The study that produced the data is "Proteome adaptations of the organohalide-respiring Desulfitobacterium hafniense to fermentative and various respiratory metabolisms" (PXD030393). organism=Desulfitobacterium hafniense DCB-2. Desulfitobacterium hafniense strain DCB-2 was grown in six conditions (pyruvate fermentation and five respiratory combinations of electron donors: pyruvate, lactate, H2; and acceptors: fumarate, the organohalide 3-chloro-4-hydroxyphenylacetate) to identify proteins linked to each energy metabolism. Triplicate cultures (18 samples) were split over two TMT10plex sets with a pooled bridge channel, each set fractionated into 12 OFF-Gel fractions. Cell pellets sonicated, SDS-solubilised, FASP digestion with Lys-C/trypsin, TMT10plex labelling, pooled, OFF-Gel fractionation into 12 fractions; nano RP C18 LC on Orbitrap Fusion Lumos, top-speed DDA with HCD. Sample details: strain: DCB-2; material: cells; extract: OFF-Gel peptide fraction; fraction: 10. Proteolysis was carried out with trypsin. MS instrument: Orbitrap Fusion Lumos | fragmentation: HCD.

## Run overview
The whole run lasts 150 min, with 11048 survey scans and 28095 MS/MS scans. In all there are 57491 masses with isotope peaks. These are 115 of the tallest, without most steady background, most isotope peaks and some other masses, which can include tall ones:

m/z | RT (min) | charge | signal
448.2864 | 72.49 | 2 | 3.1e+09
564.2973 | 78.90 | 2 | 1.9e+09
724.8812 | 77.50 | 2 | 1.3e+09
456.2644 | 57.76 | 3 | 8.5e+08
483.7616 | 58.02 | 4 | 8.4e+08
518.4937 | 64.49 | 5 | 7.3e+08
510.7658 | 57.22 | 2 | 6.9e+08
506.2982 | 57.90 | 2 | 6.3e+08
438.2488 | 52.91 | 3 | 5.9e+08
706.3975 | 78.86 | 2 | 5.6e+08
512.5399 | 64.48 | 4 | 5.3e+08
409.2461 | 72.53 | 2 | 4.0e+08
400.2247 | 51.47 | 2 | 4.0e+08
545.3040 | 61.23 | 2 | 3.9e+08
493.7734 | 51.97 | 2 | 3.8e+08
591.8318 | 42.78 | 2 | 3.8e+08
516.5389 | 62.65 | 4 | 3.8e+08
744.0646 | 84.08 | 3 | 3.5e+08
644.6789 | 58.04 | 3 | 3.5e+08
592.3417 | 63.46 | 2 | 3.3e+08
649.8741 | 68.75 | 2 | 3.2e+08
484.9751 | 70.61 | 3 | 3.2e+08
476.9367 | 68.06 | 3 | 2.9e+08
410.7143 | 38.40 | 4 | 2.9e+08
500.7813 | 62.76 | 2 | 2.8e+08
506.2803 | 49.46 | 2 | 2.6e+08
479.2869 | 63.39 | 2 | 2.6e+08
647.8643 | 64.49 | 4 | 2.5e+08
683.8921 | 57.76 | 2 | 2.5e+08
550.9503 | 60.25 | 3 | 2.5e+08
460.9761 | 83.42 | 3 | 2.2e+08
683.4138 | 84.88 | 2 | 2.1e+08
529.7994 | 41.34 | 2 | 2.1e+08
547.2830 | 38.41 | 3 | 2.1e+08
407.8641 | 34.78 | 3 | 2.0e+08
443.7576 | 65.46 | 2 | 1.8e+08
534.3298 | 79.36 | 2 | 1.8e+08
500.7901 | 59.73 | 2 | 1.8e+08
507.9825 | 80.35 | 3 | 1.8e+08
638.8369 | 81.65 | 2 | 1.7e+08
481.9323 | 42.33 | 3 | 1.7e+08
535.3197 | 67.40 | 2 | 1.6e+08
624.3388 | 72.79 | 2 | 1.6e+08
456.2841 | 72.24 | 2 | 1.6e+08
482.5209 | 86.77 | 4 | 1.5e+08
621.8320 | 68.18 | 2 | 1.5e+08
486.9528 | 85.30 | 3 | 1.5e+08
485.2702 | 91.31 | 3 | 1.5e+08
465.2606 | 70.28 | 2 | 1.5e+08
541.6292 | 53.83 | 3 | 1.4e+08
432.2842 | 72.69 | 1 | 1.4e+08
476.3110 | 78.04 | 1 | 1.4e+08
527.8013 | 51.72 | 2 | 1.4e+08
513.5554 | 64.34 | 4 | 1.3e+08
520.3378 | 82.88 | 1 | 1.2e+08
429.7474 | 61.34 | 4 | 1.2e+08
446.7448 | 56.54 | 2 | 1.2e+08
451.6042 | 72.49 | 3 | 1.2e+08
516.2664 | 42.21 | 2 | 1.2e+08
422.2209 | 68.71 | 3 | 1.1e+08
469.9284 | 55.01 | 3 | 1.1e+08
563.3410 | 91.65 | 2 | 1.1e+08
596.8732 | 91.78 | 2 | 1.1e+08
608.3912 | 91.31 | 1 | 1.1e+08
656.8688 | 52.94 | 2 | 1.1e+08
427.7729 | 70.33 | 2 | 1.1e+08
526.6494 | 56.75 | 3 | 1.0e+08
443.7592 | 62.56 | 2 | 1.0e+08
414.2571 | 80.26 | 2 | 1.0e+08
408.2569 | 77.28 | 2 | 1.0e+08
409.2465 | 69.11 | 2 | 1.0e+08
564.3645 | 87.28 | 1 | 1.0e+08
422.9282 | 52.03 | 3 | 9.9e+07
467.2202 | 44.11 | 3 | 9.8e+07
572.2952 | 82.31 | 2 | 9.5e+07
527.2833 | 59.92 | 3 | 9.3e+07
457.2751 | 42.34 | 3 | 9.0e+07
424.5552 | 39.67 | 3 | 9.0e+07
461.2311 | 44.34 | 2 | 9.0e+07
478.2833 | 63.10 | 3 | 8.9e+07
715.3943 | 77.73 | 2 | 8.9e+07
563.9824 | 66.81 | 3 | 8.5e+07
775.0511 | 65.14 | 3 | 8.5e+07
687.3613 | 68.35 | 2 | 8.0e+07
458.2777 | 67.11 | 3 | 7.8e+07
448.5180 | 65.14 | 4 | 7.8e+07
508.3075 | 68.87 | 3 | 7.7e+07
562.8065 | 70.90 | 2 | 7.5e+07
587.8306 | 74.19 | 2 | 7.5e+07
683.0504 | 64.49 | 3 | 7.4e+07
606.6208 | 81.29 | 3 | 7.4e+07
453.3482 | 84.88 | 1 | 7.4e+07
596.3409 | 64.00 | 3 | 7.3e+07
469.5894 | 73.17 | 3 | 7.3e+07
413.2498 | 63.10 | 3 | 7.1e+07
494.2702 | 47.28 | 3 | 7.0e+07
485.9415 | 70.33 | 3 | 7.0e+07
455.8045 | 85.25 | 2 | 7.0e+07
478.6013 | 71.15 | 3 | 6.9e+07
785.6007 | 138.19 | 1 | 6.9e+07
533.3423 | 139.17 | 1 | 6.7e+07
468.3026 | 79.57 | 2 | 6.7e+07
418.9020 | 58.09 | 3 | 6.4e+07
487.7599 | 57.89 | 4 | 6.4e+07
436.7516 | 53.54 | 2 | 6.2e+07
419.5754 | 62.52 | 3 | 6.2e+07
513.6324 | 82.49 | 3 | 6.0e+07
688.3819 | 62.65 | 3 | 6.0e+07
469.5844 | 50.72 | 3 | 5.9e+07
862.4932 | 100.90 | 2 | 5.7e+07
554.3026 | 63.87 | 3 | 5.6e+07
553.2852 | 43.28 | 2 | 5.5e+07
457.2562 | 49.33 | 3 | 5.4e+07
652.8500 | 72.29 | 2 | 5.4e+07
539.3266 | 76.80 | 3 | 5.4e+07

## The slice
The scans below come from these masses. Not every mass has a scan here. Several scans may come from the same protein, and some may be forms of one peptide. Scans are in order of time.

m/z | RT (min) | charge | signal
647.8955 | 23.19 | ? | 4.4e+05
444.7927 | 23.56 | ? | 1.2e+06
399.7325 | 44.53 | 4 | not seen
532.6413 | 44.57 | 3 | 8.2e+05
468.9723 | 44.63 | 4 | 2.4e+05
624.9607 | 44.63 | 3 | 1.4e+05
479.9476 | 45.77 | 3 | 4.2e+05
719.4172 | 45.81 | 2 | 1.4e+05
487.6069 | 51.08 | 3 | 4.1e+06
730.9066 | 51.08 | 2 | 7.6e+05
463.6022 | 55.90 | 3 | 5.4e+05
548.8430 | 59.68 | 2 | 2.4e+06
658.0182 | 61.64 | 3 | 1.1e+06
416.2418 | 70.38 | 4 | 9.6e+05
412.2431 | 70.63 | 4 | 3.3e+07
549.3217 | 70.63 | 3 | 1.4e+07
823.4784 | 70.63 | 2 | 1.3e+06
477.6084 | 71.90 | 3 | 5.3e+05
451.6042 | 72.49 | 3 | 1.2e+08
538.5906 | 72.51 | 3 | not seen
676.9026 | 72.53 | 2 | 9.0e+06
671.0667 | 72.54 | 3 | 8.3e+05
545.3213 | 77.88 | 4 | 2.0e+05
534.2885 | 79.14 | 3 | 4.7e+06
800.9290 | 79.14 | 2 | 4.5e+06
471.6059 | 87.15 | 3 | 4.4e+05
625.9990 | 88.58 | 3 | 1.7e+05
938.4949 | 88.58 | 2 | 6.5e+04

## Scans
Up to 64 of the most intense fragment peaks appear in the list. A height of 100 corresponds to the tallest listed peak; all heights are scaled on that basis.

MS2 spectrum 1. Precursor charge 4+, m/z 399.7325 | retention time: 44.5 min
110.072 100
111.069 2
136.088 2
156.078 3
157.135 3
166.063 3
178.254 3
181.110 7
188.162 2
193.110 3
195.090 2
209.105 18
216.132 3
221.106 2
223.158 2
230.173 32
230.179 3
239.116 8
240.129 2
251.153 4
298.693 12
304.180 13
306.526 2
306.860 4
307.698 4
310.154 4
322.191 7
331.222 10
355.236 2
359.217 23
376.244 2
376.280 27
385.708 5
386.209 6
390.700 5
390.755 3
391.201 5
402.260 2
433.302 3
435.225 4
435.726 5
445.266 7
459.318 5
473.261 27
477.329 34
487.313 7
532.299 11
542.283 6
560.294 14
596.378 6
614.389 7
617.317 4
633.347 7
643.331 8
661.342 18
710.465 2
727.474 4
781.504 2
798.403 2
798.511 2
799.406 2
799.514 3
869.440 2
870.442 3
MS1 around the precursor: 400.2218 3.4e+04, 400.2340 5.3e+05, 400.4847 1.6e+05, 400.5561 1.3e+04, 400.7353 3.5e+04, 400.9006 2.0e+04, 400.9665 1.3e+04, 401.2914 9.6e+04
Labelled peaks:
- 376.280: y1 +K[TMT6plex]
- 477.329: y2 +T
- 614.389: y3 +H
- 307.698: y3(2+)
- 727.474: y4 +L
- 798.511: y5 +A
- 359.217: b1 +[TMT6plex]-E
- 473.261: b2 +N
- 560.294: b3 +S
- 661.342: b4 +T
- 798.403: b5 +H
- 869.440: b6 +A
- 435.225: b6(2+)
- 459.318: y2-18
- 596.378: y3-18
- 298.693: y3-18(2+)
- 355.236: y4-18(2+)
- 390.755: y5-18(2+)
- 542.283: b3-18
- 643.331: b4-18
- 390.700: b5-18(2+)
- 331.222: a1
- 445.266: a2
- 532.299: a3
- 633.347: a4
- 181.110: int. HA-28
- 209.105: int. HA
- 221.106: int. TH-18
- 223.158: int. LH-28
- 239.116: int. TH
- 251.153: int. LH
- 310.154: int. THA
- 322.191: int. HAL
- 110.072: immonium H
- 230.173: tag ion
- 799.406: b5 iso1
Rank 1: [TMT6plex]-ENSTHALHTK[TMT6plex]
Confidence: confident
Close rivals: -
From: Recombinase RmuC (Dhaf_3231, B8G1J7)

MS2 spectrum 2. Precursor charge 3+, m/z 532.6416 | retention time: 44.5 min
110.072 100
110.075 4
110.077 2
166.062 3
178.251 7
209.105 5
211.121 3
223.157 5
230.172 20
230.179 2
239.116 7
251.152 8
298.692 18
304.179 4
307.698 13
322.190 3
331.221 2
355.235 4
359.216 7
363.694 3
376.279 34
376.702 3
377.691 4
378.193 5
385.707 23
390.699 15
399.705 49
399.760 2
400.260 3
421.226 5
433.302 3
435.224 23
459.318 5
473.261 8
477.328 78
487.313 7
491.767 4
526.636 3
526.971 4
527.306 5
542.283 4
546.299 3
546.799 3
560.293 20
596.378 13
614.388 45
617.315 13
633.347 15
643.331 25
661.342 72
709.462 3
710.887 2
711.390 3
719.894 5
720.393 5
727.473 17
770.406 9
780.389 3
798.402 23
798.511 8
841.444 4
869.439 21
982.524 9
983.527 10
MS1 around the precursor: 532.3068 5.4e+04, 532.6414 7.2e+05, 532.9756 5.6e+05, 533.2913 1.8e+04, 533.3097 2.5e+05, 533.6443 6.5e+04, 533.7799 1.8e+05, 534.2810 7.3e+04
Same neutral mass as scan 1, in a different charge state and at about the same time. Shared peaks include that scan's b6, b6(2+), y1, y2, y3, y3(2+), y4 and y5.
Labelled peaks:
- 376.279: y1 +K[TMT6plex]
- 477.328: y2 +T
- 614.388: y3 +H
- 307.698: y3(2+)
- 727.473: y4 +L
- 798.511: y5 +A
- 399.760: y5(2+)
- 359.216: b1 +[TMT6plex]-E
- 473.261: b2 +N
- 560.293: b3 +S
- 661.342: b4 +T
- 798.402: b5 +H
- 399.705: b5(2+)
- 869.439: b6 +A
- 435.224: b6(2+)
- 982.524: b7 +L
- 491.767: b7(2+)
- 459.318: y2-18
- 596.378: y3-18
- 298.692: y3-18(2+)
- 709.462: y4-18
- 355.235: y4-18(2+)
- 542.283: b3-18
- 643.331: b4-18
- 780.389: b5-18
- 390.699: b5-18(2+)
- 331.221: a1
- 633.347: a4
- 770.406: a5
- 841.444: a6
- 526.636: parent-18(3+)
- 209.105: int. HA
- 211.121: int. TH-28
- 223.157: int. LH-28
- 239.116: int. TH
- 251.152: int. LH
- 322.190: int. HAL
- 110.072: immonium H
- 230.172: tag ion
- 526.971: parent-18(3+) iso1
- 527.306: parent-18(3+) iso2
- 983.527: b7 iso1
Rank 1: [TMT6plex]-ENSTHALHTK[TMT6plex]
Confidence: confident
Close rivals: -
From: Recombinase RmuC (Dhaf_3231, B8G1J7)

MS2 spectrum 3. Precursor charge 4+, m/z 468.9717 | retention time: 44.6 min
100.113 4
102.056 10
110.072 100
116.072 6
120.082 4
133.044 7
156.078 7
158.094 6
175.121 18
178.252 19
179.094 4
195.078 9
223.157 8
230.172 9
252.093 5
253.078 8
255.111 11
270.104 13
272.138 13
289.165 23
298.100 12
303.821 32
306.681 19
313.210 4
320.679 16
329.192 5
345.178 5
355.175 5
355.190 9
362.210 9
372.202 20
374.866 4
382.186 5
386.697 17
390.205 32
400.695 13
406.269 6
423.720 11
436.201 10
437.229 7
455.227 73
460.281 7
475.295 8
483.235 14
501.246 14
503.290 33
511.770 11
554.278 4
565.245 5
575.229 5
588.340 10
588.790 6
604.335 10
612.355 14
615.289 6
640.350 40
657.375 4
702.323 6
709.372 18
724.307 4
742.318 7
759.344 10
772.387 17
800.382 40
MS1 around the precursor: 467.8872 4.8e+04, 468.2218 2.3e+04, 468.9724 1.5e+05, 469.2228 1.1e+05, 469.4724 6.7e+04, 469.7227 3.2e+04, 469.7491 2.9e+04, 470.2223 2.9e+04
Labelled peaks:
- 175.121: y1 +R
- 289.165: y2 +N
- 436.201: y3 +M[Oxidation]
- 565.245: y4 +E
- 390.205: b1 +[TMT6plex]-C[Carbamidomethyl]
- 503.290: b2 +L
- 640.350: b3 +H
- 320.679: b3(2+)
- 800.382: b4 +C[Carbamidomethyl]
- 400.695: b4(2+)
- 554.278: b7(2+) +HIG
- 158.094: y1-17
- 272.138: y2-17
- 372.202: y3-64
- 501.246: y4-64
- 615.289: y5-64
- 702.323: y6-64
- 759.344: y7-64
- 588.790: b8-18(2+)
- 362.210: a1
- 475.295: a2
- 612.355: a3
- 772.387: a4
- 270.104: int. HC[Carbamidomethyl]-28
- 298.100: int. HC[Carbamidomethyl]
- 102.056: immonium E
- 110.072: immonium H
- 133.044: immonium C(cam)
- 230.172: tag ion
Rank 1: [TMT6plex]-C[Carbamidomethyl]LHC[Carbamidomethyl]HIGSNEM[Oxidation]NR
Confidence: confident
Close rivals: -
From: NADH:flavin oxidoreductase/NADH oxidase (Dhaf_1659, B8FPP1)

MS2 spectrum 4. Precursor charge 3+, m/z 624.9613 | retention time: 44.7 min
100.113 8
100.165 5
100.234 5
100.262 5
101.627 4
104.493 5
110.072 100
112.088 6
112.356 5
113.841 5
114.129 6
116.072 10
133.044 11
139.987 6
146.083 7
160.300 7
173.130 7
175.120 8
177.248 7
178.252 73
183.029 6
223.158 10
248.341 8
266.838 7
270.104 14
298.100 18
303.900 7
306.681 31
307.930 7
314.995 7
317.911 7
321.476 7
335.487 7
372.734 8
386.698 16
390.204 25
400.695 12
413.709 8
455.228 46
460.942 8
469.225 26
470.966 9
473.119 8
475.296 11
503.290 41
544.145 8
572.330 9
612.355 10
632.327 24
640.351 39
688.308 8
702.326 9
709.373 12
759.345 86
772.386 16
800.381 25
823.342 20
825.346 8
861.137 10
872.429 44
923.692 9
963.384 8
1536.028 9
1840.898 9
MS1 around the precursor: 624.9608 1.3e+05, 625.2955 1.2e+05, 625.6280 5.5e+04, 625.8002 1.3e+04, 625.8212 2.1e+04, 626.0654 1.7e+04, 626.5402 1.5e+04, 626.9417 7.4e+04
The same neutral mass as scan 3, in a different charge state and at about the same time. The peaks in common include scan 3's b1, b2, b3, b4, b4(2+) and y1.
Labelled peaks:
- 175.120: y1 +R
- 823.342: y7
- 390.204: b1 +[TMT6plex]-C[Carbamidomethyl]
- 503.290: b2 +L
- 640.351: b3 +H
- 800.381: b4 +C[Carbamidomethyl]
- 400.695: b4(2+)
- 469.225: b5(2+) +H
- 702.326: y6-64
- 759.345: y7-64
- 872.429: y8-64
- 475.296: a2
- 612.355: a3
- 772.386: a4
- 110.072: immonium H
- 112.088: immonium R-17
- 133.044: immonium C(cam)
Rank 1: [TMT6plex]-C[Carbamidomethyl]LHC[Carbamidomethyl]HIGSNEM[Oxidation]NR
Confidence: confident
Close rivals: -
From: NADH:flavin oxidoreductase/NADH oxidase (Dhaf_1659, B8FPP1)

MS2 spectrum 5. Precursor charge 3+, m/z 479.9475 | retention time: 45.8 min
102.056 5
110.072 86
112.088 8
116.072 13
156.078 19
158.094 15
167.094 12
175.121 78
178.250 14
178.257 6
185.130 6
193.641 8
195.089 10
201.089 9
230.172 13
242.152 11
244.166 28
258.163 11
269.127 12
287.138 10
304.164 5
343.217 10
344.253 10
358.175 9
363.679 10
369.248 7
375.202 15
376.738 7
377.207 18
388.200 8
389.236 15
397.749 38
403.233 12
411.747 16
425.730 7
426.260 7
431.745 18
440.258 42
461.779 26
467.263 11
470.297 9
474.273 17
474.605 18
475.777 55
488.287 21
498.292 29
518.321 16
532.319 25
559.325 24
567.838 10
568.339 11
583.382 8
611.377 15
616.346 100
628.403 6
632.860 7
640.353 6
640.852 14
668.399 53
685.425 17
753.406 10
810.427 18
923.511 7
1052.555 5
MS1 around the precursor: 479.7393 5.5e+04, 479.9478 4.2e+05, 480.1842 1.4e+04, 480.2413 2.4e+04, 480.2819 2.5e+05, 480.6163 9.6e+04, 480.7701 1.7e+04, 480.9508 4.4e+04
Labelled peaks:
- 175.121: y1 +R
- 304.164: y2 +E
- 375.202: y3 +A
- 488.287: y4 +L
- 559.325: y5 +A
- 616.346: y6 +G
- 753.406: y7 +H
- 377.207: y7(2+)
- 810.427: y8 +G
- 923.511: y9 +I
- 1052.555: y10 +E
- 193.641: b1(2+) +[TMT6plex]-R
- 258.163: b2(2+) +E
- 628.403: b3 +I
- 685.425: b4 +G
- 343.217: b4(2+)
- 411.747: b5(2+) +H
- 440.258: b6(2+) +G
- 475.777: b7(2+) +A
- 532.319: b8(2+) +L
- 567.838: b9(2+) +A
- 158.094: y1-17
- 287.138: y2-17
- 358.175: y3-17
- 498.292: b2-17
- 611.377: b3-17
- 668.399: b4-17
- 403.233: b5-17(2+)
- 431.745: b6-17(2+)
- 467.263: b7-17(2+)
- 474.273: parent-17(3+)
- 167.094: int. GH-28
- 185.130: int. AL
- 195.089: int. GH
- 201.089: int. AE
- 242.152: int. GAL
- 102.056: immonium E
- 110.072: immonium H
- 112.088: immonium R-17
- 230.172: tag ion
- 474.605: parent-17(3+) iso1
- 568.339: b9(2+) iso1
Rank 1: [TMT6plex]-REIGHGALAER
Confidence: confident
Close rivals: -
From: Polyribonucleotide nucleotidyltransferase (pnp, B8FR00)

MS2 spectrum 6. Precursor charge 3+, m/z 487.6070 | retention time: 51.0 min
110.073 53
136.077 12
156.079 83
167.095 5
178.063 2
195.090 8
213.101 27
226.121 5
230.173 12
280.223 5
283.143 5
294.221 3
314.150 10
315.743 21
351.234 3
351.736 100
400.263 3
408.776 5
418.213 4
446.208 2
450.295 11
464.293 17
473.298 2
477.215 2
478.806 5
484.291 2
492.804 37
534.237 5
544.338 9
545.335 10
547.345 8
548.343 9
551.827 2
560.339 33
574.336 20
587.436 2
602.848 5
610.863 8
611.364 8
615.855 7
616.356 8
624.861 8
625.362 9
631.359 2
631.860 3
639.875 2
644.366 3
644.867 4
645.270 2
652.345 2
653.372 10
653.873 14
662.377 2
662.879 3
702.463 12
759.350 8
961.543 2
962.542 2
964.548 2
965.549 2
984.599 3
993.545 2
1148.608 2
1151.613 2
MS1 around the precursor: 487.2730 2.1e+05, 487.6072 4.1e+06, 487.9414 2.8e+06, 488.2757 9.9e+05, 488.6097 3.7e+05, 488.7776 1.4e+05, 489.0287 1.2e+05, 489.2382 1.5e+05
Labelled peaks:
- 156.079: y1 +H
- 213.101: y2 +G
- 314.150: y3 +T
- 477.215: y4 +Y
- 534.237: y5 +G
- 759.350: y7 +PQ
- 587.436: b1 +[TMT6plex]-K[TMT6plex]
- 294.221: b1(2+)
- 702.463: b2 +D
- 351.736: b2(2+)
- 400.263: b3(2+) +P
- 464.293: b4(2+) +Q
- 984.599: b5 +G
- 492.804: b5(2+)
- 574.336: b6(2+) +Y
- 624.861: b7(2+) +T
- 653.372: b8(2+) +G
- 195.090: y2-18
- 645.270: y6-17
- 484.291: b5-17(2+)
- 615.855: b7-18(2+)
- 644.366: b8-18(2+)
- 226.121: int. PQ
- 283.143: int. PQG
- 446.208: int. PQGY
- 110.073: immonium H
- 136.077: immonium Y
- 230.173: tag ion
- 616.356: b7-18(2+) iso1
- 625.362: b7(2+) iso1
- 644.867: b8-18(2+) iso1
- 653.873: b8(2+) iso1
Rank 1: [TMT6plex]-K[TMT6plex]DPQGYTGH
Confidence: confident
Close rivals: -
From: CoA-substrate-specific enzyme activase (Dhaf_2933, B8FYN3)

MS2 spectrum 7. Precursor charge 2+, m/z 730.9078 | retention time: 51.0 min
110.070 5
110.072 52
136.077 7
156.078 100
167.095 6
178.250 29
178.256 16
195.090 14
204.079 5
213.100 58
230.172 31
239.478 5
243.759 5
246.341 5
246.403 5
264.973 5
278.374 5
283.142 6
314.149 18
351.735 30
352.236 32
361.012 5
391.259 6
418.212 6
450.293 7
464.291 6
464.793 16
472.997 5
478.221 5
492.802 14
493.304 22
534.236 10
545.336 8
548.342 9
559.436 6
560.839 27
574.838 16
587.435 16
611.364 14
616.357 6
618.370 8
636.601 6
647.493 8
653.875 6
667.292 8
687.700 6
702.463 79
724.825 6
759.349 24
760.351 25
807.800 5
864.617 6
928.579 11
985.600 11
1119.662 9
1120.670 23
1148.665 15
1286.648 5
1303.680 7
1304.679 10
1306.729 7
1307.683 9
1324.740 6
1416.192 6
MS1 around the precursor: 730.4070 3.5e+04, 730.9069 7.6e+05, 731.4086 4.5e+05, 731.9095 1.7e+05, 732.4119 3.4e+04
The same neutral mass as scan 6, at another charge and at about the same time. The peaks in common include that scan's b2, b4(2+), b5(2+), y1, y2, y3, y5 and y7.
Labelled peaks:
- 156.078: y1 +H
- 213.100: y2 +G
- 314.149: y3 +T
- 534.236: y5 +GY
- 759.349: y7 +PQ
- 587.435: b1 +[TMT6plex]-K[TMT6plex]
- 702.463: b2 +D
- 464.291: b4(2+) +PQ
- 492.802: b5(2+) +G
- 195.090: y2-18
- 559.436: a1
- 283.142: int. PQG
- 110.072: immonium H
- 136.077: immonium Y
- 230.172: tag ion
Rank 1: [TMT6plex]-K[TMT6plex]DPQGYTGH
Confidence: confident
Close rivals: -
From: CoA-substrate-specific enzyme activase (Dhaf_2933, B8FYN3)

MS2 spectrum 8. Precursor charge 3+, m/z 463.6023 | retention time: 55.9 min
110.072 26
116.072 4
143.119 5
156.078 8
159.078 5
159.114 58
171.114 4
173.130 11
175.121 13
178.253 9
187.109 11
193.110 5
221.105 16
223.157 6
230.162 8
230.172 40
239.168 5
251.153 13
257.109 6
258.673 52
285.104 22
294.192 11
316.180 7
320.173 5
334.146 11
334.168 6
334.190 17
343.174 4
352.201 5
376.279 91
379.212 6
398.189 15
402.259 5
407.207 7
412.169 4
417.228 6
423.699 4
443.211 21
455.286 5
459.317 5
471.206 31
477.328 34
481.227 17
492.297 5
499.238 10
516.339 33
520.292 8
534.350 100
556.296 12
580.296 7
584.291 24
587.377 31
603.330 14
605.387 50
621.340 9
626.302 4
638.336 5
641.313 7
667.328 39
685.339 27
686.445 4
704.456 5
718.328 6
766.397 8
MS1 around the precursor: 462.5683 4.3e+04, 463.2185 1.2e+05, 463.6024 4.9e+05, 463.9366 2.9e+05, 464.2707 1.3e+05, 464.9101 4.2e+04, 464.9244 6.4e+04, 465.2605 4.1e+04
Labelled peaks:
- 376.279: y1 +K[TMT6plex]
- 477.328: y2 +T
- 239.168: y2(2+)
- 534.350: y3 +G
- 605.387: y4 +A
- 704.456: y5 +V
- 187.109: b2 +SV
- 334.146: b3 +M[Oxidation]
- 471.206: b4 +H
- 584.291: b5 +L
- 685.339: b6 +T
- 343.174: b6(2+)
- 459.317: y2-18
- 230.162: y2-18(2+)
- 516.339: y3-18
- 258.673: y3-18(2+)
- 587.377: y4-18
- 294.192: y4-18(2+)
- 686.445: y5-18
- 407.207: b4-64
- 520.292: b5-64
- 621.340: b6-64
- 667.328: b6-18
- 334.168: b6-18(2+)
- 766.397: b7-18
- 159.114: a2
- 443.211: a4
- 556.296: a5
- 143.119: int. VA-28
- 159.078: int. GT
- 171.114: int. VA
- 223.157: int. HL-28
- 251.153: int. HL
- 257.109: int. M[Oxidation]H-28
- 285.104: int. M[Oxidation]H
- 334.190: int. HLT-18
- 352.201: int. HLT
- 398.189: int. M[Oxidation]HL
- 499.238: int. M[Oxidation]HLT
- 110.072: immonium H
- 230.172: tag ion
Rank 1: SVM[Oxidation]HLTVAGTK[TMT6plex]
Confidence: probable
Close rivals: -
From: Polyribonucleotide nucleotidyltransferase (pnp, B8FR00)

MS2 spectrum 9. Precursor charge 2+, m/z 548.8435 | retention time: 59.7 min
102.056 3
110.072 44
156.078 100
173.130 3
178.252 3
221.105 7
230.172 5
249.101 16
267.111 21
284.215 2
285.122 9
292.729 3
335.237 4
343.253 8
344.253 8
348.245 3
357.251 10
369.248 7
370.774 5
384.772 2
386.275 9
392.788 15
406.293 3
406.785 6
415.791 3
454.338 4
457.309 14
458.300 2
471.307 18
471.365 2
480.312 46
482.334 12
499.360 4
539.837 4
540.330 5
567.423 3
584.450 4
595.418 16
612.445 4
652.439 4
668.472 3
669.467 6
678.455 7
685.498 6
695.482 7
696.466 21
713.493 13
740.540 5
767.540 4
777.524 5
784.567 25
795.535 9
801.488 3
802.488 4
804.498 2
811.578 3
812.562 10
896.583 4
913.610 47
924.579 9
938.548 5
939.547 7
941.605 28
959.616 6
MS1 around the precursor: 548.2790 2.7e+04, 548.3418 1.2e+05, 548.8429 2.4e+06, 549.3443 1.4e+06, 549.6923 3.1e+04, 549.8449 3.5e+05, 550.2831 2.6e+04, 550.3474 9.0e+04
Labelled peaks:
- 156.078: y1 +H
- 285.122: y2 +E
- 386.275: b1 +[TMT6plex]-R
- 499.360: b2 +L
- 612.445: b3 +I
- 713.493: b4 +T
- 357.251: b4(2+)
- 812.562: b5 +V
- 406.785: b5(2+)
- 941.605: b6 +E
- 471.307: b6(2+)
- 267.111: y2-18
- 482.334: b2-17
- 595.418: b3-17
- 695.482: b4-18
- 696.466: b4-17
- 348.245: b4-18(2+)
- 795.535: b5-17
- 924.579: b6-17
- 471.365: a2
- 584.450: a3
- 685.498: a4
- 784.567: a5
- 913.610: a6
- 539.837: parent-18(2+)
- 540.330: parent-17(2+)
- 102.056: immonium E
- 110.072: immonium H
- 230.172: tag ion
Rank 1: [TMT6plex]-RLITVEH
Confidence: confident
Close rivals: -
From: Polyribonucleotide nucleotidyltransferase (pnp, B8FR00)

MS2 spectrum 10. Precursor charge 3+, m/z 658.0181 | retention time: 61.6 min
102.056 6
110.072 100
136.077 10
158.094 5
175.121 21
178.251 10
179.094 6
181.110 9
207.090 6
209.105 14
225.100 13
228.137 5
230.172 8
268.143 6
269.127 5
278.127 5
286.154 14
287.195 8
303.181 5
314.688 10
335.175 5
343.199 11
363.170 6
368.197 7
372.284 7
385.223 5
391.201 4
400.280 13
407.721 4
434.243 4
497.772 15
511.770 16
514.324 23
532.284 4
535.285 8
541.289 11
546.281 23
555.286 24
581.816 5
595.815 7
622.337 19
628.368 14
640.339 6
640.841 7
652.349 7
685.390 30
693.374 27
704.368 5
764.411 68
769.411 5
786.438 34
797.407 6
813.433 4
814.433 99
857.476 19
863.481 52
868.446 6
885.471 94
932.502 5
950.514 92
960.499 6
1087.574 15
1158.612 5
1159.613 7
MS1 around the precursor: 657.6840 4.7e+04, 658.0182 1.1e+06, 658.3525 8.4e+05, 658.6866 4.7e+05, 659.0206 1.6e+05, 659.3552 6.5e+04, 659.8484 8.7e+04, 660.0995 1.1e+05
Labelled peaks:
- 175.121: y1 +R
- 303.181: y2 +Q
- 622.337: y5 +GYV
- 693.374: y6 +A
- 764.411: y7 +A
- 863.481: y8 +V
- 950.514: y9 +S
- 1087.574: y10 +H
- 1158.612: y11 +A
- 287.195: b1 +[TMT6plex]-G
- 400.280: b2 +I
- 514.324: b3 +N
- 628.368: b4 +N
- 685.390: b5 +G
- 814.433: b6 +E
- 885.471: b7 +A
- 511.770: b8(2+) +H
- 555.286: b9(2+) +S
- 640.339: b11(2+) +VA
- 704.368: b13(2+) +AG
- 158.094: y1-17
- 286.154: y2-17
- 385.223: y3-17
- 932.502: y9-18
- 535.285: y10-18(2+)
- 797.407: b6-17
- 868.446: b7-17
- 546.281: b9-18(2+)
- 595.815: b10-18(2+)
- 372.284: a2
- 786.438: a6
- 857.476: a7
- 181.110: int. AH-28
- 207.090: int. HS-18
- 209.105: int. AH
- 225.100: int. HS
- 228.137: int. IN
- 363.170: int. AAGY
- 391.201: int. YVQ
- 102.056: immonium E
- 110.072: immonium H
- 136.077: immonium Y
- 230.172: tag ion
- 640.841: b11(2+) iso1
- 1159.613: y11 iso1
Rank 1: [TMT6plex]-GINNGEAHSVAAGYVQR
Confidence: confident
Close rivals: -
From: Uncharacterized protein (Dhaf_3696, B8FR25)

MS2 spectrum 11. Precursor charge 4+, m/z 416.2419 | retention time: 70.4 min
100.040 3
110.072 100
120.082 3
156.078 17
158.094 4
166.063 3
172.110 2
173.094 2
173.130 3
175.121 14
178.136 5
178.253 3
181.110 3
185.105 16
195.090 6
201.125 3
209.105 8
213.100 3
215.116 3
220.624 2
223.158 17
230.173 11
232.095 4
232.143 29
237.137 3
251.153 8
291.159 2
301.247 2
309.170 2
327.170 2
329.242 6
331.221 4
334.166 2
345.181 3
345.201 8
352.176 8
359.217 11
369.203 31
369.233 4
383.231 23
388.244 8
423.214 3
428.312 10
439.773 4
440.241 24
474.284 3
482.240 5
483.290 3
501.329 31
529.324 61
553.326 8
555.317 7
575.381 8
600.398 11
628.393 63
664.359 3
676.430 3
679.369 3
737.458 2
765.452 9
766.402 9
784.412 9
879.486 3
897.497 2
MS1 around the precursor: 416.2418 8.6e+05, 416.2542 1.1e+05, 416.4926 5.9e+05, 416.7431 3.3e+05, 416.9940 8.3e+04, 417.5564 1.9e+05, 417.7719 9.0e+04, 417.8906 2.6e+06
Labelled peaks: none
Rank 1: no confident match

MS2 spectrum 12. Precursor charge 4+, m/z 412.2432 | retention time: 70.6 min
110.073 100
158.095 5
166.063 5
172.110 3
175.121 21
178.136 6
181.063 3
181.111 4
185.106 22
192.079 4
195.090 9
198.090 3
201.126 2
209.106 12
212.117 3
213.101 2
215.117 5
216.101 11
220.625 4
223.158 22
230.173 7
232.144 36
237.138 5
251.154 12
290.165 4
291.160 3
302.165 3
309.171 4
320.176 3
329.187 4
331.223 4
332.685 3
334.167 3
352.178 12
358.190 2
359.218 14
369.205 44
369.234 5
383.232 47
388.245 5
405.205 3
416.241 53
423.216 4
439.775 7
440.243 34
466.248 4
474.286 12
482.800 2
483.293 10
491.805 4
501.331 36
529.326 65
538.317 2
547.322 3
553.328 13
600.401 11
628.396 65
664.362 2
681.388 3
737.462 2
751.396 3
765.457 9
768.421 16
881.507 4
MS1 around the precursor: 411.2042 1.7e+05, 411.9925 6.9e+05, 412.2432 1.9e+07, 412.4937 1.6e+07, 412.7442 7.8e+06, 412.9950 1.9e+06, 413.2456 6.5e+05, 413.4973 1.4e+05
Labelled peaks:
- 175.121: y1 +R
- 232.144: y2 +G
- 369.205: y3 +H
- 185.106: y3(2+)
- 440.243: y4 +A
- 220.625: y4(2+)
- 553.328: y5 +L
- 681.388: y6 +Q
- 768.421: y7 +S
- 881.507: y8 +I
- 359.218: b1 +[TMT6plex]-E
- 416.241: b2 +G
- 529.326: b3 +L
- 628.396: b4 +V
- 765.457: b5 +H
- 383.232: b5(2+)
- 439.775: b6(2+) +I
- 483.293: b7(2+) +S
- 547.322: b8(2+) +Q
- 158.095: y1-17
- 215.117: y2-17
- 352.178: y3-17
- 423.216: y4-17
- 664.362: y6-17
- 332.685: y6-17(2+)
- 751.396: y7-17
- 474.286: b7-18(2+)
- 538.317: b8-18(2+)
- 331.223: a1
- 388.245: a2
- 501.331: a3
- 600.401: a4
- 737.462: a5
- 181.111: int. AH-28
- 195.090: int. HG
- 198.090: int. SQ-18
- 201.126: int. IS
- 209.106: int. AH
- 216.101: int. SQ
- 223.158: int. HI-28
- 237.138: int. VH
- 251.154: int. HI
- 329.187: int. ISQ
- 466.248: int. HISQ
- 110.073: immonium H
- 230.173: tag ion
Rank 1: [TMT6plex]-EGLVHISQLAHGR
Confidence: confident
Close rivals: -
From: Polyribonucleotide nucleotidyltransferase (pnp, B8FR00)

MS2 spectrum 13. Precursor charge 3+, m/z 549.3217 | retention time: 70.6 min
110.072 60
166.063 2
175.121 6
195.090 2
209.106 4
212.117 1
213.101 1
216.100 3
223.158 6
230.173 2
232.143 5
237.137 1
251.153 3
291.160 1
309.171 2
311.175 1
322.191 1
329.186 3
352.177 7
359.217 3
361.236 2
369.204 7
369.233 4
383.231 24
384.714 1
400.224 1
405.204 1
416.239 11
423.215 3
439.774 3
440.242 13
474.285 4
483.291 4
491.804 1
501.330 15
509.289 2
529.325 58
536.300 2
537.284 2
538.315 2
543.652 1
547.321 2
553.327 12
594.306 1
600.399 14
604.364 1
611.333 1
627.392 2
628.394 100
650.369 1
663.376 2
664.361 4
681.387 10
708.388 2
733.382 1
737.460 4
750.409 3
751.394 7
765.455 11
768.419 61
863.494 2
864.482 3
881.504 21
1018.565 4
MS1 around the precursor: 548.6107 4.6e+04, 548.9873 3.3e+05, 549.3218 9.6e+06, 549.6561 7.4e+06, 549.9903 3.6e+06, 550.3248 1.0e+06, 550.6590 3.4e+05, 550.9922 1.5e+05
The same neutral mass as scan 12, in a different charge state and at about the same time. The peaks in common include scan 12's y1, y2, y3, y4, y5, y6, y7 and y8.
Labelled peaks:
- 175.121: y1 +R
- 232.143: y2 +G
- 369.204: y3 +H
- 440.242: y4 +A
- 553.327: y5 +L
- 681.387: y6 +Q
- 768.419: y7 +S
- 384.714: y7(2+)
- 881.504: y8 +I
- 1018.565: y9 +H
- 359.217: b1 +[TMT6plex]-E
- 416.239: b2 +G
- 529.325: b3 +L
- 628.394: b4 +V
- 765.455: b5 +H
- 383.231: b5(2+)
- 439.774: b6(2+) +I
- 483.291: b7(2+) +S
- 547.321: b8(2+) +Q
- 352.177: y3-17
- 423.215: y4-17
- 536.300: y5-17
- 664.361: y6-17
- 750.409: y7-18
- 751.394: y7-17
- 863.494: y8-18
- 864.482: y8-17
- 474.285: b7-18(2+)
- 538.315: b8-18(2+)
- 501.330: a3
- 600.399: a4
- 737.460: a5
- 543.652: parent-17(3+)
- 195.090: int. HG
- 209.106: int. AH
- 216.100: int. SQ
- 223.158: int. HI-28
- 237.137: int. VH
- 251.153: int. HI
- 311.175: int. ISQ-18
- 322.191: int. LAH
- 329.186: int. ISQ
- 400.224: int. SQLA
- 110.072: immonium H
- 230.173: tag ion
Rank 1: [TMT6plex]-EGLVHISQLAHGR
Confidence: confident
Close rivals: -
From: Polyribonucleotide nucleotidyltransferase (pnp, B8FR00)

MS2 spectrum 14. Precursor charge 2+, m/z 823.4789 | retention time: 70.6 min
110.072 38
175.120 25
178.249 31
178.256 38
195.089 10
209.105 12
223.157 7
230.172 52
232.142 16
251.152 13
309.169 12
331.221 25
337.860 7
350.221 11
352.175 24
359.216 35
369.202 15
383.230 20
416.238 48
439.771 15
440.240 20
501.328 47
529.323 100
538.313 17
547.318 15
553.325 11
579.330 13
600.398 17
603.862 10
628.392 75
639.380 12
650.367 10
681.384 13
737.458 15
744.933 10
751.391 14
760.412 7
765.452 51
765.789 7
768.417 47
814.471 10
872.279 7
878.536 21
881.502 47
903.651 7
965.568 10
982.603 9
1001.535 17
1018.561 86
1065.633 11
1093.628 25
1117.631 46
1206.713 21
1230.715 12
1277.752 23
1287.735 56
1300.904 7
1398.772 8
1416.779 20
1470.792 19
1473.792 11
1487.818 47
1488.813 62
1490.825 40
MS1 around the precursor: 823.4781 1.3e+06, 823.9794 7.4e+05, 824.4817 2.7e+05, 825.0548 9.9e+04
The same neutral mass as scan 13, at another charge and at about the same time. Shared peaks include that scan's y2, y3, y4, y5, y6, y7, y8 and y9.
Labelled peaks:
- 175.120: y1 +R
- 232.142: y2 +G
- 369.202: y3 +H
- 440.240: y4 +A
- 553.325: y5 +L
- 681.384: y6 +Q
- 768.417: y7 +S
- 881.502: y8 +I
- 1018.561: y9 +H
- 1117.631: y10 +V
- 1230.715: y11 +L
- 1287.735: y12 +G
- 359.216: b1 +[TMT6plex]-E
- 416.238: b2 +G
- 529.323: b3 +L
- 628.392: b4 +V
- 765.452: b5 +H
- 878.536: b6 +I
- 439.771: b6(2+)
- 965.568: b7 +S
- 1093.628: b8 +Q
- 547.318: b8(2+)
- 1206.713: b9 +L
- 603.862: b9(2+)
- 1277.752: b10 +A
- 639.380: b10(2+)
- 352.175: y3-17
- 751.391: y7-17
- 1001.535: y9-17
- 538.313: b8-18(2+)
- 331.221: a1
- 501.328: a3
- 600.398: a4
- 737.458: a5
- 1065.633: a8
- 814.471: parent-18(2+)
- 195.089: int. HG
- 209.105: int. AH
- 223.157: int. HI-28
- 251.152: int. HI
- 350.221: int. LVH
- 110.072: immonium H
- 230.172: tag ion
Rank 1: [TMT6plex]-EGLVHISQLAHGR
Confidence: confident
Close rivals: -
From: Polyribonucleotide nucleotidyltransferase (pnp, B8FR00)

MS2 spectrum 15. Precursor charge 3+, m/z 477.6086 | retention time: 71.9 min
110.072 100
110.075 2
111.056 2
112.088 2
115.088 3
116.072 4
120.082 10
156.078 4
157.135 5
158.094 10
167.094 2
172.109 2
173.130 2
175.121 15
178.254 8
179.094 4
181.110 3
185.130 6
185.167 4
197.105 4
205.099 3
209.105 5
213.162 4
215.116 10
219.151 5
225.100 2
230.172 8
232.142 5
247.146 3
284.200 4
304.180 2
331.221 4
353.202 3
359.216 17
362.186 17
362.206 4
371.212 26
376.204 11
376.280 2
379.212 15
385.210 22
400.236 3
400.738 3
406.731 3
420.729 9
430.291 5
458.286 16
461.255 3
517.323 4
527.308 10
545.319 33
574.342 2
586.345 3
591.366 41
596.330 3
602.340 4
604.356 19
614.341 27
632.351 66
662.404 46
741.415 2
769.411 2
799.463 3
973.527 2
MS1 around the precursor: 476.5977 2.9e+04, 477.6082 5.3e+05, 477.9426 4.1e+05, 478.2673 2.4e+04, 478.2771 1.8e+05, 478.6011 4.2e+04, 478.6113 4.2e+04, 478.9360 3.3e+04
Labelled peaks:
- 175.121: y1 +R
- 232.142: y2 +G
- 379.212: y3 +F
- 591.366: y5 +LV
- 662.404: y6 +A
- 799.463: y7 +H
- 400.236: y7(2+)
- 973.527: y9 +SS
- 359.216: b1 +[TMT6plex]-E
- 458.286: b2 +V
- 545.319: b3 +S
- 632.351: b4 +S
- 769.411: b5 +H
- 385.210: b5(2+)
- 420.729: b6(2+) +A
- 158.094: y1-17
- 215.116: y2-17
- 362.186: y3-17
- 461.255: y4-17
- 574.342: y5-17
- 527.308: b3-18
- 614.341: b4-18
- 376.204: b5-18(2+)
- 331.221: a1
- 430.291: a2
- 517.323: a3
- 604.356: a4
- 741.415: a5
- 157.135: int. AL-28
- 181.110: int. HA-28
- 185.130: int. AL
- 185.167: int. LV-28
- 197.105: int. SH-28
- 205.099: int. FG
- 209.105: int. HA
- 213.162: int. LV
- 219.151: int. VF-28
- 225.100: int. SH
- 247.146: int. VF
- 284.200: int. ALV
- 110.072: immonium H
- 112.088: immonium R-17
- 120.082: immonium F
- 230.172: tag ion
Rank 1: [TMT6plex]-EVSSHALVFGR
Confidence: confident
Close rivals: -
From: UDP-N-acetylmuramoyl-L-alanyl-D-glutamate--2,6-diaminopimelate ligase (murE, B8FT61)

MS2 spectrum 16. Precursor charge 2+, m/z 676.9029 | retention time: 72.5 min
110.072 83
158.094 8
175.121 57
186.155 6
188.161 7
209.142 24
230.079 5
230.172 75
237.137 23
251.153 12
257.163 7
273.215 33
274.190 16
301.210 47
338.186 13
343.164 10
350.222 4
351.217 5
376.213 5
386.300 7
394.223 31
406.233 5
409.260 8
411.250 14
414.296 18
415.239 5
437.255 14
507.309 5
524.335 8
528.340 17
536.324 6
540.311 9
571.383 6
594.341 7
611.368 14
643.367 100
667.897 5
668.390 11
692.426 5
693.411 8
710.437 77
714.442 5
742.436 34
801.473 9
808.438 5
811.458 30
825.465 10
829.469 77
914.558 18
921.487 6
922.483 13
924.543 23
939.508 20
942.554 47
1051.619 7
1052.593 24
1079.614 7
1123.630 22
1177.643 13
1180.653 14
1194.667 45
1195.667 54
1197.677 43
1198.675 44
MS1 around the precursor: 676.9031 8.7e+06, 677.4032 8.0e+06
Labelled peaks:
- 175.121: y1 +R
- 274.190: y2 +V
- 411.250: y3 +H
- 524.335: y4 +L
- 611.368: y5 +S
- 710.437: y6 +V
- 825.465: y7 +D
- 939.508: y8 +N
- 1052.593: y9 +L
- 301.210: b1 +[TMT6plex]-A
- 414.296: b2 +L
- 528.340: b3 +N
- 643.367: b4 +D
- 742.436: b5 +V
- 829.469: b6 +S
- 942.554: b7 +L
- 1079.614: b8 +H
- 540.311: b8(2+)
- 158.094: y1-17
- 257.163: y2-17
- 394.223: y3-17
- 507.309: y4-17
- 594.341: y5-17
- 692.426: y6-18
- 693.411: y6-17
- 808.438: y7-17
- 922.483: y8-17
- 811.458: b6-18
- 924.543: b7-18
- 273.215: a1
- 386.300: a2
- 714.442: a5
- 801.473: a6
- 914.558: a7
- 1051.619: a8
- 667.897: parent-18(2+)
- 668.390: parent-17(2+)
- 209.142: int. HV-28
- 230.079: int. ND
- 237.137: int. HV
- 251.153: int. LH
- 338.186: int. SLH
- 343.164: int. LND
- 350.222: int. LHV
- 437.255: int. VSLH
- 110.072: immonium H
- 230.172: tag ion
Rank 1: [TMT6plex]-ALNDVSLHVR
Confidence: confident
Close rivals: -
From: Oligopeptide/dipeptide ABC transporter, ATPase subunit (Dhaf_3018, B8FZY0)

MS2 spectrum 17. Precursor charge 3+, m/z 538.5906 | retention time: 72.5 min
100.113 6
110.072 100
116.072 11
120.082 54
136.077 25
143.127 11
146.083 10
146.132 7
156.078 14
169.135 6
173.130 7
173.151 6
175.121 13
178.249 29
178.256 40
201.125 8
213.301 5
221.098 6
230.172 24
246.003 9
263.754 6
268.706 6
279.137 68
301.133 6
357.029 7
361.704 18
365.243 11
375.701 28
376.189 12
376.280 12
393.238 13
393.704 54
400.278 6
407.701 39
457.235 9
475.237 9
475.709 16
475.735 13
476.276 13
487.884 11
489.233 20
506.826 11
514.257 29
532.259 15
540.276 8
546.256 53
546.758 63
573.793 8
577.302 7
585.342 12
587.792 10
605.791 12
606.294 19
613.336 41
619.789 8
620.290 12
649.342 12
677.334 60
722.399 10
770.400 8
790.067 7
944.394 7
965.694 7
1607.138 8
Labelled peaks:
- 279.137: y2 +PY
- 376.189: y3 +P
- 393.238: b1 +[TMT6plex]-Y
- 540.276: b2 +M[Oxidation]
- 677.334: b3 +H
- 407.701: b4(2+) +H
- 489.233: b5(2+) +Y
- 546.256: b6(2+) +N
- 619.789: b7(2+) +F
- 476.276: b2-64
- 613.336: b3-64
- 365.243: a1
- 649.342: a3
- 301.133: int. HY
- 110.072: immonium H
- 120.082: immonium F
- 136.077: immonium Y
- 230.172: tag ion
- 546.758: b6(2+) iso1
- 620.290: b7(2+) iso1
Rank 1: [TMT6plex]-YM[Oxidation]HHYNFPPY
Confidence: confident
Close rivals: -
From: Polyribonucleotide nucleotidyltransferase (pnp, B8FR00)

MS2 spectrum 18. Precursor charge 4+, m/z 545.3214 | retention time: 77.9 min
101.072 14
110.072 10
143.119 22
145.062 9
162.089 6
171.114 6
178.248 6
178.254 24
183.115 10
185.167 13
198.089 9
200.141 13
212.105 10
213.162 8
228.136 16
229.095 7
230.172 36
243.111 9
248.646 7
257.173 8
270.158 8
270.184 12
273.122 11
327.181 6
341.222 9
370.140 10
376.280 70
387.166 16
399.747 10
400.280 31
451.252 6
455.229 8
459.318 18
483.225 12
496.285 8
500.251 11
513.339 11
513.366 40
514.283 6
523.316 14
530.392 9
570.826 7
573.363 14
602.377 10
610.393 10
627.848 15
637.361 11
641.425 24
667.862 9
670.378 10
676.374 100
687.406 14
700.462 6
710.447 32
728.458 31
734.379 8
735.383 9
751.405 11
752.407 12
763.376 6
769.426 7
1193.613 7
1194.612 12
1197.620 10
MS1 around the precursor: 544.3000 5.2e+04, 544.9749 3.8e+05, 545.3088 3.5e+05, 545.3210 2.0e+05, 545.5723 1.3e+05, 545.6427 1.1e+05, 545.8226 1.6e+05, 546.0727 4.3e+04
Labelled peaks:
- 376.280: y1 +K[TMT6plex]
- 513.339: y2 +H
- 257.173: y2(2+)
- 399.747: y4(2+) +RE
- 514.283: y6(2+) +ND
- 570.826: y7(2+) +I
- 627.848: y8(2+) +N
- 676.374: y9(2+) +P
- 451.252: y9(3+)
- 769.426: y11(2+) +SV
- 400.280: b2 +[TMT6plex]-GL
- 513.366: b3 +L
- 641.425: b4 +Q
- 728.458: b5 +S
- 667.862: y9-17(2+)
- 710.447: b5-18
- 700.462: a5
- 200.141: int. NI-28
- 212.105: int. PN
- 228.136: int. NI
- 101.072: immonium Q
- 110.072: immonium H
- 230.172: tag ion
Rank 1: [TMT6plex]-GLLQSVPNINDREHK[TMT6plex]
Confidence: confident
Close rivals: -
From: Oligopeptide/dipeptide ABC transporter, ATPase subunit (Dhaf_3018, B8FZY0)

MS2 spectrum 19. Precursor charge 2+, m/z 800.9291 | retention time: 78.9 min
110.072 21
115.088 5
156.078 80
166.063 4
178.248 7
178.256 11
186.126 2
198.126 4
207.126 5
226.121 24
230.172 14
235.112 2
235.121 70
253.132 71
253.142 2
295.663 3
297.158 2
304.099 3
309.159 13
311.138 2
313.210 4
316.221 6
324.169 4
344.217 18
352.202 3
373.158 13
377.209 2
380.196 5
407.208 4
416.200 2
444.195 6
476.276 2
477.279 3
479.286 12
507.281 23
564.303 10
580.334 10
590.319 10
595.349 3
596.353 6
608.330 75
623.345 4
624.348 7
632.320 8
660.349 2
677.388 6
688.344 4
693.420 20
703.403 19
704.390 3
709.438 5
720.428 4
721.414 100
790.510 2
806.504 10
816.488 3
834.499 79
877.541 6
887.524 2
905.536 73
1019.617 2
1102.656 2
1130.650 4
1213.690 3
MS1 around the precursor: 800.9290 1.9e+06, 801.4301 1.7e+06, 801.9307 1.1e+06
Labelled peaks:
- 156.078: y1 +H
- 253.132: y2 +P
- 324.169: y3 +A
- 344.217: b1 +[TMT6plex]-N
- 507.281: b2 +Y
- 608.330: b3 +T
- 721.414: b4 +I
- 834.499: b5 +I
- 905.536: b6 +A
- 1130.650: b8 +PQ
- 235.121: y2-18
- 407.208: y4-64
- 632.320: y6-64
- 590.319: b3-18
- 703.403: b4-18
- 704.390: b4-17
- 816.488: b5-18
- 887.524: b6-18
- 1213.690: b9-64
- 316.221: a1
- 479.286: a2
- 580.334: a3
- 693.420: a4
- 806.504: a5
- 877.541: a6
- 1102.656: a8
- 198.126: int. PQ-28
- 226.121: int. PQ
- 297.158: int. APQ
- 373.158: int. PQM[Oxidation]
- 444.195: int. APQM[Oxidation]
- 110.072: immonium H
- 230.172: tag ion
Rank 1: [TMT6plex]-NYTIIAPQM[Oxidation]APH
Confidence: confident
Close rivals: -
From: CoA-substrate-specific enzyme activase (Dhaf_2933, B8FYN3)

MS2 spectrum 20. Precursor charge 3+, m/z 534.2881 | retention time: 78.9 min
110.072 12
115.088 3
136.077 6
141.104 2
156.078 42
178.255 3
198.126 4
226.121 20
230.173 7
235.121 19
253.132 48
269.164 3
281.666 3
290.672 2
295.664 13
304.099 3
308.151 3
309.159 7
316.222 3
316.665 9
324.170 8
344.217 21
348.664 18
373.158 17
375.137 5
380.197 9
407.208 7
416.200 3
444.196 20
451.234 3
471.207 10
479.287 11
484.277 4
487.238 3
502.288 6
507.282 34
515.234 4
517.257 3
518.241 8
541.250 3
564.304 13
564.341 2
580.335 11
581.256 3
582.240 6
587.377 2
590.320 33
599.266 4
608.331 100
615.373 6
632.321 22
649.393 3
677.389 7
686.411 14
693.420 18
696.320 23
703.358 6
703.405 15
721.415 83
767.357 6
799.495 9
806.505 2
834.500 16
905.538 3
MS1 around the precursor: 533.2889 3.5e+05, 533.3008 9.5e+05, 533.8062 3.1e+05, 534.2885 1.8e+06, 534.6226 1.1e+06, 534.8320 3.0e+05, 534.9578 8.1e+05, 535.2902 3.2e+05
The same neutral mass as scan 19, at another charge and at about the same time. The peaks in common include that scan's b2, b3, b4, b5, b6, y1, y2 and y3.
Labelled peaks:
- 156.078: y1 +H
- 253.132: y2 +P
- 324.170: y3 +A
- 471.207: y4 +M[Oxidation]
- 599.266: y5 +Q
- 696.320: y6 +P
- 348.664: y6(2+)
- 767.357: y7 +A
- 344.217: b1 +[TMT6plex]-N
- 507.282: b2 +Y
- 608.331: b3 +T
- 721.415: b4 +I
- 834.500: b5 +I
- 905.538: b6 +A
- 235.121: y2-18
- 407.208: y4-64
- 582.240: y5-17
- 632.321: y6-64
- 316.665: y6-64(2+)
- 703.358: y7-64
- 590.320: b3-18
- 703.405: b4-18
- 316.222: a1
- 479.287: a2
- 580.335: a3
- 693.420: a4
- 806.505: a5
- 198.126: int. PQ-28
- 226.121: int. PQ
- 373.158: int. PQM[Oxidation]
- 444.196: int. APQM[Oxidation]
- 541.250: int. PQM[Oxidation]AP
- 110.072: immonium H
- 136.077: immonium Y
- 230.173: tag ion
Rank 1: [TMT6plex]-NYTIIAPQM[Oxidation]APH
Confidence: confident
Close rivals: -
From: CoA-substrate-specific enzyme activase (Dhaf_2933, B8FYN3)

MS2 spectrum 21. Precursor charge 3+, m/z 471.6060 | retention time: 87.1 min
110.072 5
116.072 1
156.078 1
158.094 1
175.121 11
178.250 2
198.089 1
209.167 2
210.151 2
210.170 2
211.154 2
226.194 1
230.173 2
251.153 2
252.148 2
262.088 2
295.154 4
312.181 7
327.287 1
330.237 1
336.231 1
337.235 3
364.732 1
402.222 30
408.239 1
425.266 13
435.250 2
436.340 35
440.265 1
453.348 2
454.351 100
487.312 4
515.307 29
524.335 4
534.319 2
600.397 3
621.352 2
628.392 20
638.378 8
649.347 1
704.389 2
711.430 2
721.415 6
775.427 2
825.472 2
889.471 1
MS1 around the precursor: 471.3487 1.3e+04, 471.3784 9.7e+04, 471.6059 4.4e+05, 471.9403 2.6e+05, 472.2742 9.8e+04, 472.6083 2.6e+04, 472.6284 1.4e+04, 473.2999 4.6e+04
Labelled peaks:
- 175.121: y1 +R
- 312.181: y2 +H
- 425.266: y3 +L
- 524.335: y4 +V
- 638.378: y5 +N
- 402.222: b2 +[TMT6plex]-GD
- 515.307: b3 +L
- 628.392: b4 +L
- 775.427: b5 +M[Oxidation]
- 889.471: b6 +N
- 158.094: y1-17
- 295.154: y2-17
- 408.239: y3-17
- 621.352: y5-17
- 721.415: y6-64
- 711.430: b5-64
- 825.472: b6-64
- 487.312: a3
- 600.397: a4
- 251.153: int. LH
- 262.088: int. M[Oxidation]N
- 110.072: immonium H
- 230.173: tag ion
Rank 1: [TMT6plex]-GDLLM[Oxidation]NVLHR
Confidence: confident
Close rivals: -
From: CoA-substrate-specific enzyme activase (Dhaf_2933, B8FYN3)

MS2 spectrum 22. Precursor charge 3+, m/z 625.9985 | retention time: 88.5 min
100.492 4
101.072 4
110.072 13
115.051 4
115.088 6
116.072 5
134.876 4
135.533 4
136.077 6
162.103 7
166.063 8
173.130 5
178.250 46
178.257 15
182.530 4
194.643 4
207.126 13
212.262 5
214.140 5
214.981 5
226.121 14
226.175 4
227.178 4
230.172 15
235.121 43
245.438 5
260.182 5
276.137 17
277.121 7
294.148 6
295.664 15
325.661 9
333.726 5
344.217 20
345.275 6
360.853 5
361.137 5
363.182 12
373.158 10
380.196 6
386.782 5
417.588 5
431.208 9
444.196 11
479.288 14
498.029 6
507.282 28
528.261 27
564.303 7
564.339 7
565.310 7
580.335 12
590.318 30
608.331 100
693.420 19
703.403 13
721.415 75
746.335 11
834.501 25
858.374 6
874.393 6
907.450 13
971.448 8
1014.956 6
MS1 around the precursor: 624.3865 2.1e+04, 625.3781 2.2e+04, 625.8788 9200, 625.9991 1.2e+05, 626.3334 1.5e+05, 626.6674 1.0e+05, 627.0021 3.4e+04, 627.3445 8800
Compared with scan 19, the neutral mass is about 275.13 Da heavier. Shared peaks include that scan's b1, b2, b3, b4 and b5. Shifted by that mass: scan 19's y1 to 431.208 (y3 here), y2 to 528.261 (y4 here).
Labelled peaks:
- 294.148: y2 +QF
- 431.208: y3 +H
- 528.261: y4 +P
- 746.335: y6 +M[Oxidation]A
- 874.393: y7 +Q
- 971.448: y8 +P
- 344.217: b1 +[TMT6plex]-N
- 507.282: b2 +Y
- 608.331: b3 +T
- 721.415: b4 +I
- 834.501: b5 +I
- 276.137: y2-18
- 277.121: y2-17
- 907.450: y8-64
- 590.318: b3-18
- 703.403: b4-18
- 479.288: a2
- 580.335: a3
- 693.420: a4
- 207.126: int. PH-28
- 226.121: int. PQ
- 227.178: int. II
- 235.121: int. PH
- 363.182: int. PHQ
- 373.158: int. PQM[Oxidation]
- 444.196: int. APQM[Oxidation]
- 101.072: immonium Q
- 110.072: immonium H
- 136.077: immonium Y
- 230.172: tag ion
Rank 1: [TMT6plex]-NYTIIAPQM[Oxidation]APHQF
Confidence: confident
Close rivals: -
From: CoA-substrate-specific enzyme activase (Dhaf_2933, B8FYN3)

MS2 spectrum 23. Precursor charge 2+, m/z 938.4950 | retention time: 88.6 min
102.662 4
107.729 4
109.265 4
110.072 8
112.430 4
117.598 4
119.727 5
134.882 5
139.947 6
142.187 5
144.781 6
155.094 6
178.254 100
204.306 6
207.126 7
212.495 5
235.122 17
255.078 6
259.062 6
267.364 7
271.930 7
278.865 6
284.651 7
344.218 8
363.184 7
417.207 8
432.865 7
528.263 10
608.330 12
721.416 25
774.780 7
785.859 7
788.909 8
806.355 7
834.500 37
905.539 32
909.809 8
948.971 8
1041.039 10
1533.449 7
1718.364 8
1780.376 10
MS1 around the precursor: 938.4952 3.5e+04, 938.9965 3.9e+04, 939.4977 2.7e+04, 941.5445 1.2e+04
Same neutral mass as scan 22, at another charge and at about the same time. Shared peaks include that scan's b1, b3, b4, b5 and y4.
Labelled peaks:
- 528.263: y4
- 344.218: b1 +[TMT6plex]-N
- 608.330: b3 +YT
- 721.416: b4 +I
- 834.500: b5 +I
- 905.539: b6 +A
- 363.184: int. PHQ
- 110.072: immonium H
Rank 1: [TMT6plex]-NYTIIAPQM[Oxidation]APHQF
Confidence: likely
Close rivals: [TMT6plex]-NYTIIAP[Oxidation]QMAPHQF - unlikely
From: CoA-substrate-specific enzyme activase (Dhaf_2933, B8FYN3)

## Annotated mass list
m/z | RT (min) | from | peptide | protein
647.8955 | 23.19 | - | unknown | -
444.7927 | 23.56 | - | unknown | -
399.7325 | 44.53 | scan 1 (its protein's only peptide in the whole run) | [TMT6plex]-ENSTHALHTK[TMT6plex] | Recombinase RmuC (B8G1J7) (rests on one peptide)
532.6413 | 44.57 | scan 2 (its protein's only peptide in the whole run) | [TMT6plex]-ENSTHALHTK[TMT6plex] | Recombinase RmuC (B8G1J7) (rests on one peptide)
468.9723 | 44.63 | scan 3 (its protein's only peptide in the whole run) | [TMT6plex]-C[Carbamidomethyl]LHC[Carbamidomethyl]HIGSNEM[Oxidation]NR | NADH:flavin oxidoreductase/NADH oxidase (B8FPP1) (rests on one peptide)
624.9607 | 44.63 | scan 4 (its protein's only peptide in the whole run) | [TMT6plex]-C[Carbamidomethyl]LHC[Carbamidomethyl]HIGSNEM[Oxidation]NR | NADH:flavin oxidoreductase/NADH oxidase (B8FPP1) (rests on one peptide)
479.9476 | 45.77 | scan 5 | [TMT6plex]-REIGHGALAER | pnp
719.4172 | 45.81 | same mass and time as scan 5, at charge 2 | [TMT6plex]-REIGHGALAER | pnp
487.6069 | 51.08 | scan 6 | [TMT6plex]-K[TMT6plex]DPQGYTGH | CoA-substrate-specific enzyme activase (B8FYN3)
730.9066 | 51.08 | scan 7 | [TMT6plex]-K[TMT6plex]DPQGYTGH | CoA-substrate-specific enzyme activase (B8FYN3)
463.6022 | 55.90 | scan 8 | SVM[Oxidation]HLTVAGTK[TMT6plex] | pnp
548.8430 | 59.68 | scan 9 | [TMT6plex]-RLITVEH | pnp
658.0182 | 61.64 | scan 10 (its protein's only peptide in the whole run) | [TMT6plex]-GINNGEAHSVAAGYVQR | Uncharacterized protein (B8FR25) (rests on one peptide)
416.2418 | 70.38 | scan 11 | unknown | -
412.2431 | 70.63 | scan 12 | [TMT6plex]-EGLVHISQLAHGR | pnp
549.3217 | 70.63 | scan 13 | [TMT6plex]-EGLVHISQLAHGR | pnp
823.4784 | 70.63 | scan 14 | [TMT6plex]-EGLVHISQLAHGR | pnp
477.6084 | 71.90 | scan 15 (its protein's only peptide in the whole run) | [TMT6plex]-EVSSHALVFGR | murE (rests on one peptide)
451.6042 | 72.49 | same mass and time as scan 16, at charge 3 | [TMT6plex]-ALNDVSLHVR | Oligopeptide/dipeptide ABC transporter, ATPase subunit (B8FZY0)
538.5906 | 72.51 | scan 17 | [TMT6plex]-YM[Oxidation]HHYNFPPY | pnp
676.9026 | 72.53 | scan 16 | [TMT6plex]-ALNDVSLHVR | Oligopeptide/dipeptide ABC transporter, ATPase subunit (B8FZY0)
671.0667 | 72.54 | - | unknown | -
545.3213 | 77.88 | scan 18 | [TMT6plex]-GLLQSVPNINDREHK[TMT6plex] | Oligopeptide/dipeptide ABC transporter, ATPase subunit (B8FZY0)
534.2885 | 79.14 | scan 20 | [TMT6plex]-NYTIIAPQM[Oxidation]APH | CoA-substrate-specific enzyme activase (B8FYN3)
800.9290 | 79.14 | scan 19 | [TMT6plex]-NYTIIAPQM[Oxidation]APH | CoA-substrate-specific enzyme activase (B8FYN3)
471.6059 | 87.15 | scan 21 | [TMT6plex]-GDLLM[Oxidation]NVLHR | CoA-substrate-specific enzyme activase (B8FYN3)
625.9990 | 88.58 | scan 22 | [TMT6plex]-NYTIIAPQM[Oxidation]APHQF | CoA-substrate-specific enzyme activase (B8FYN3)
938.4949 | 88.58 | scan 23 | [TMT6plex]-NYTIIAPQM[Oxidation]APHQF (site uncertain) | CoA-substrate-specific enzyme activase (B8FYN3)

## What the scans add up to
- Scans 5, 8, 9, 12, 13, 14 and 17: 5 peptides of Polyribonucleotide nucleotidyltransferase (pnp, B8FR00). These scans cover residues 174-184, 312-318, 381-390, 404-414 and 657-669 of its 723 residues.
- Scans 6, 7, 19, 20, 21, 22 and 23: 4 peptides of CoA-substrate-specific enzyme activase (Dhaf_2933, B8FYN3). These scans cover residues 311-319, 1011-1024 and 1150-1159 of its 1415 residues.
- Scans 16 and 18: 2 peptides of Oligopeptide/dipeptide ABC transporter, ATPase subunit (Dhaf_3018, B8FZY0). These scans cover residues 24-33 and 254-268 of its 335 residues.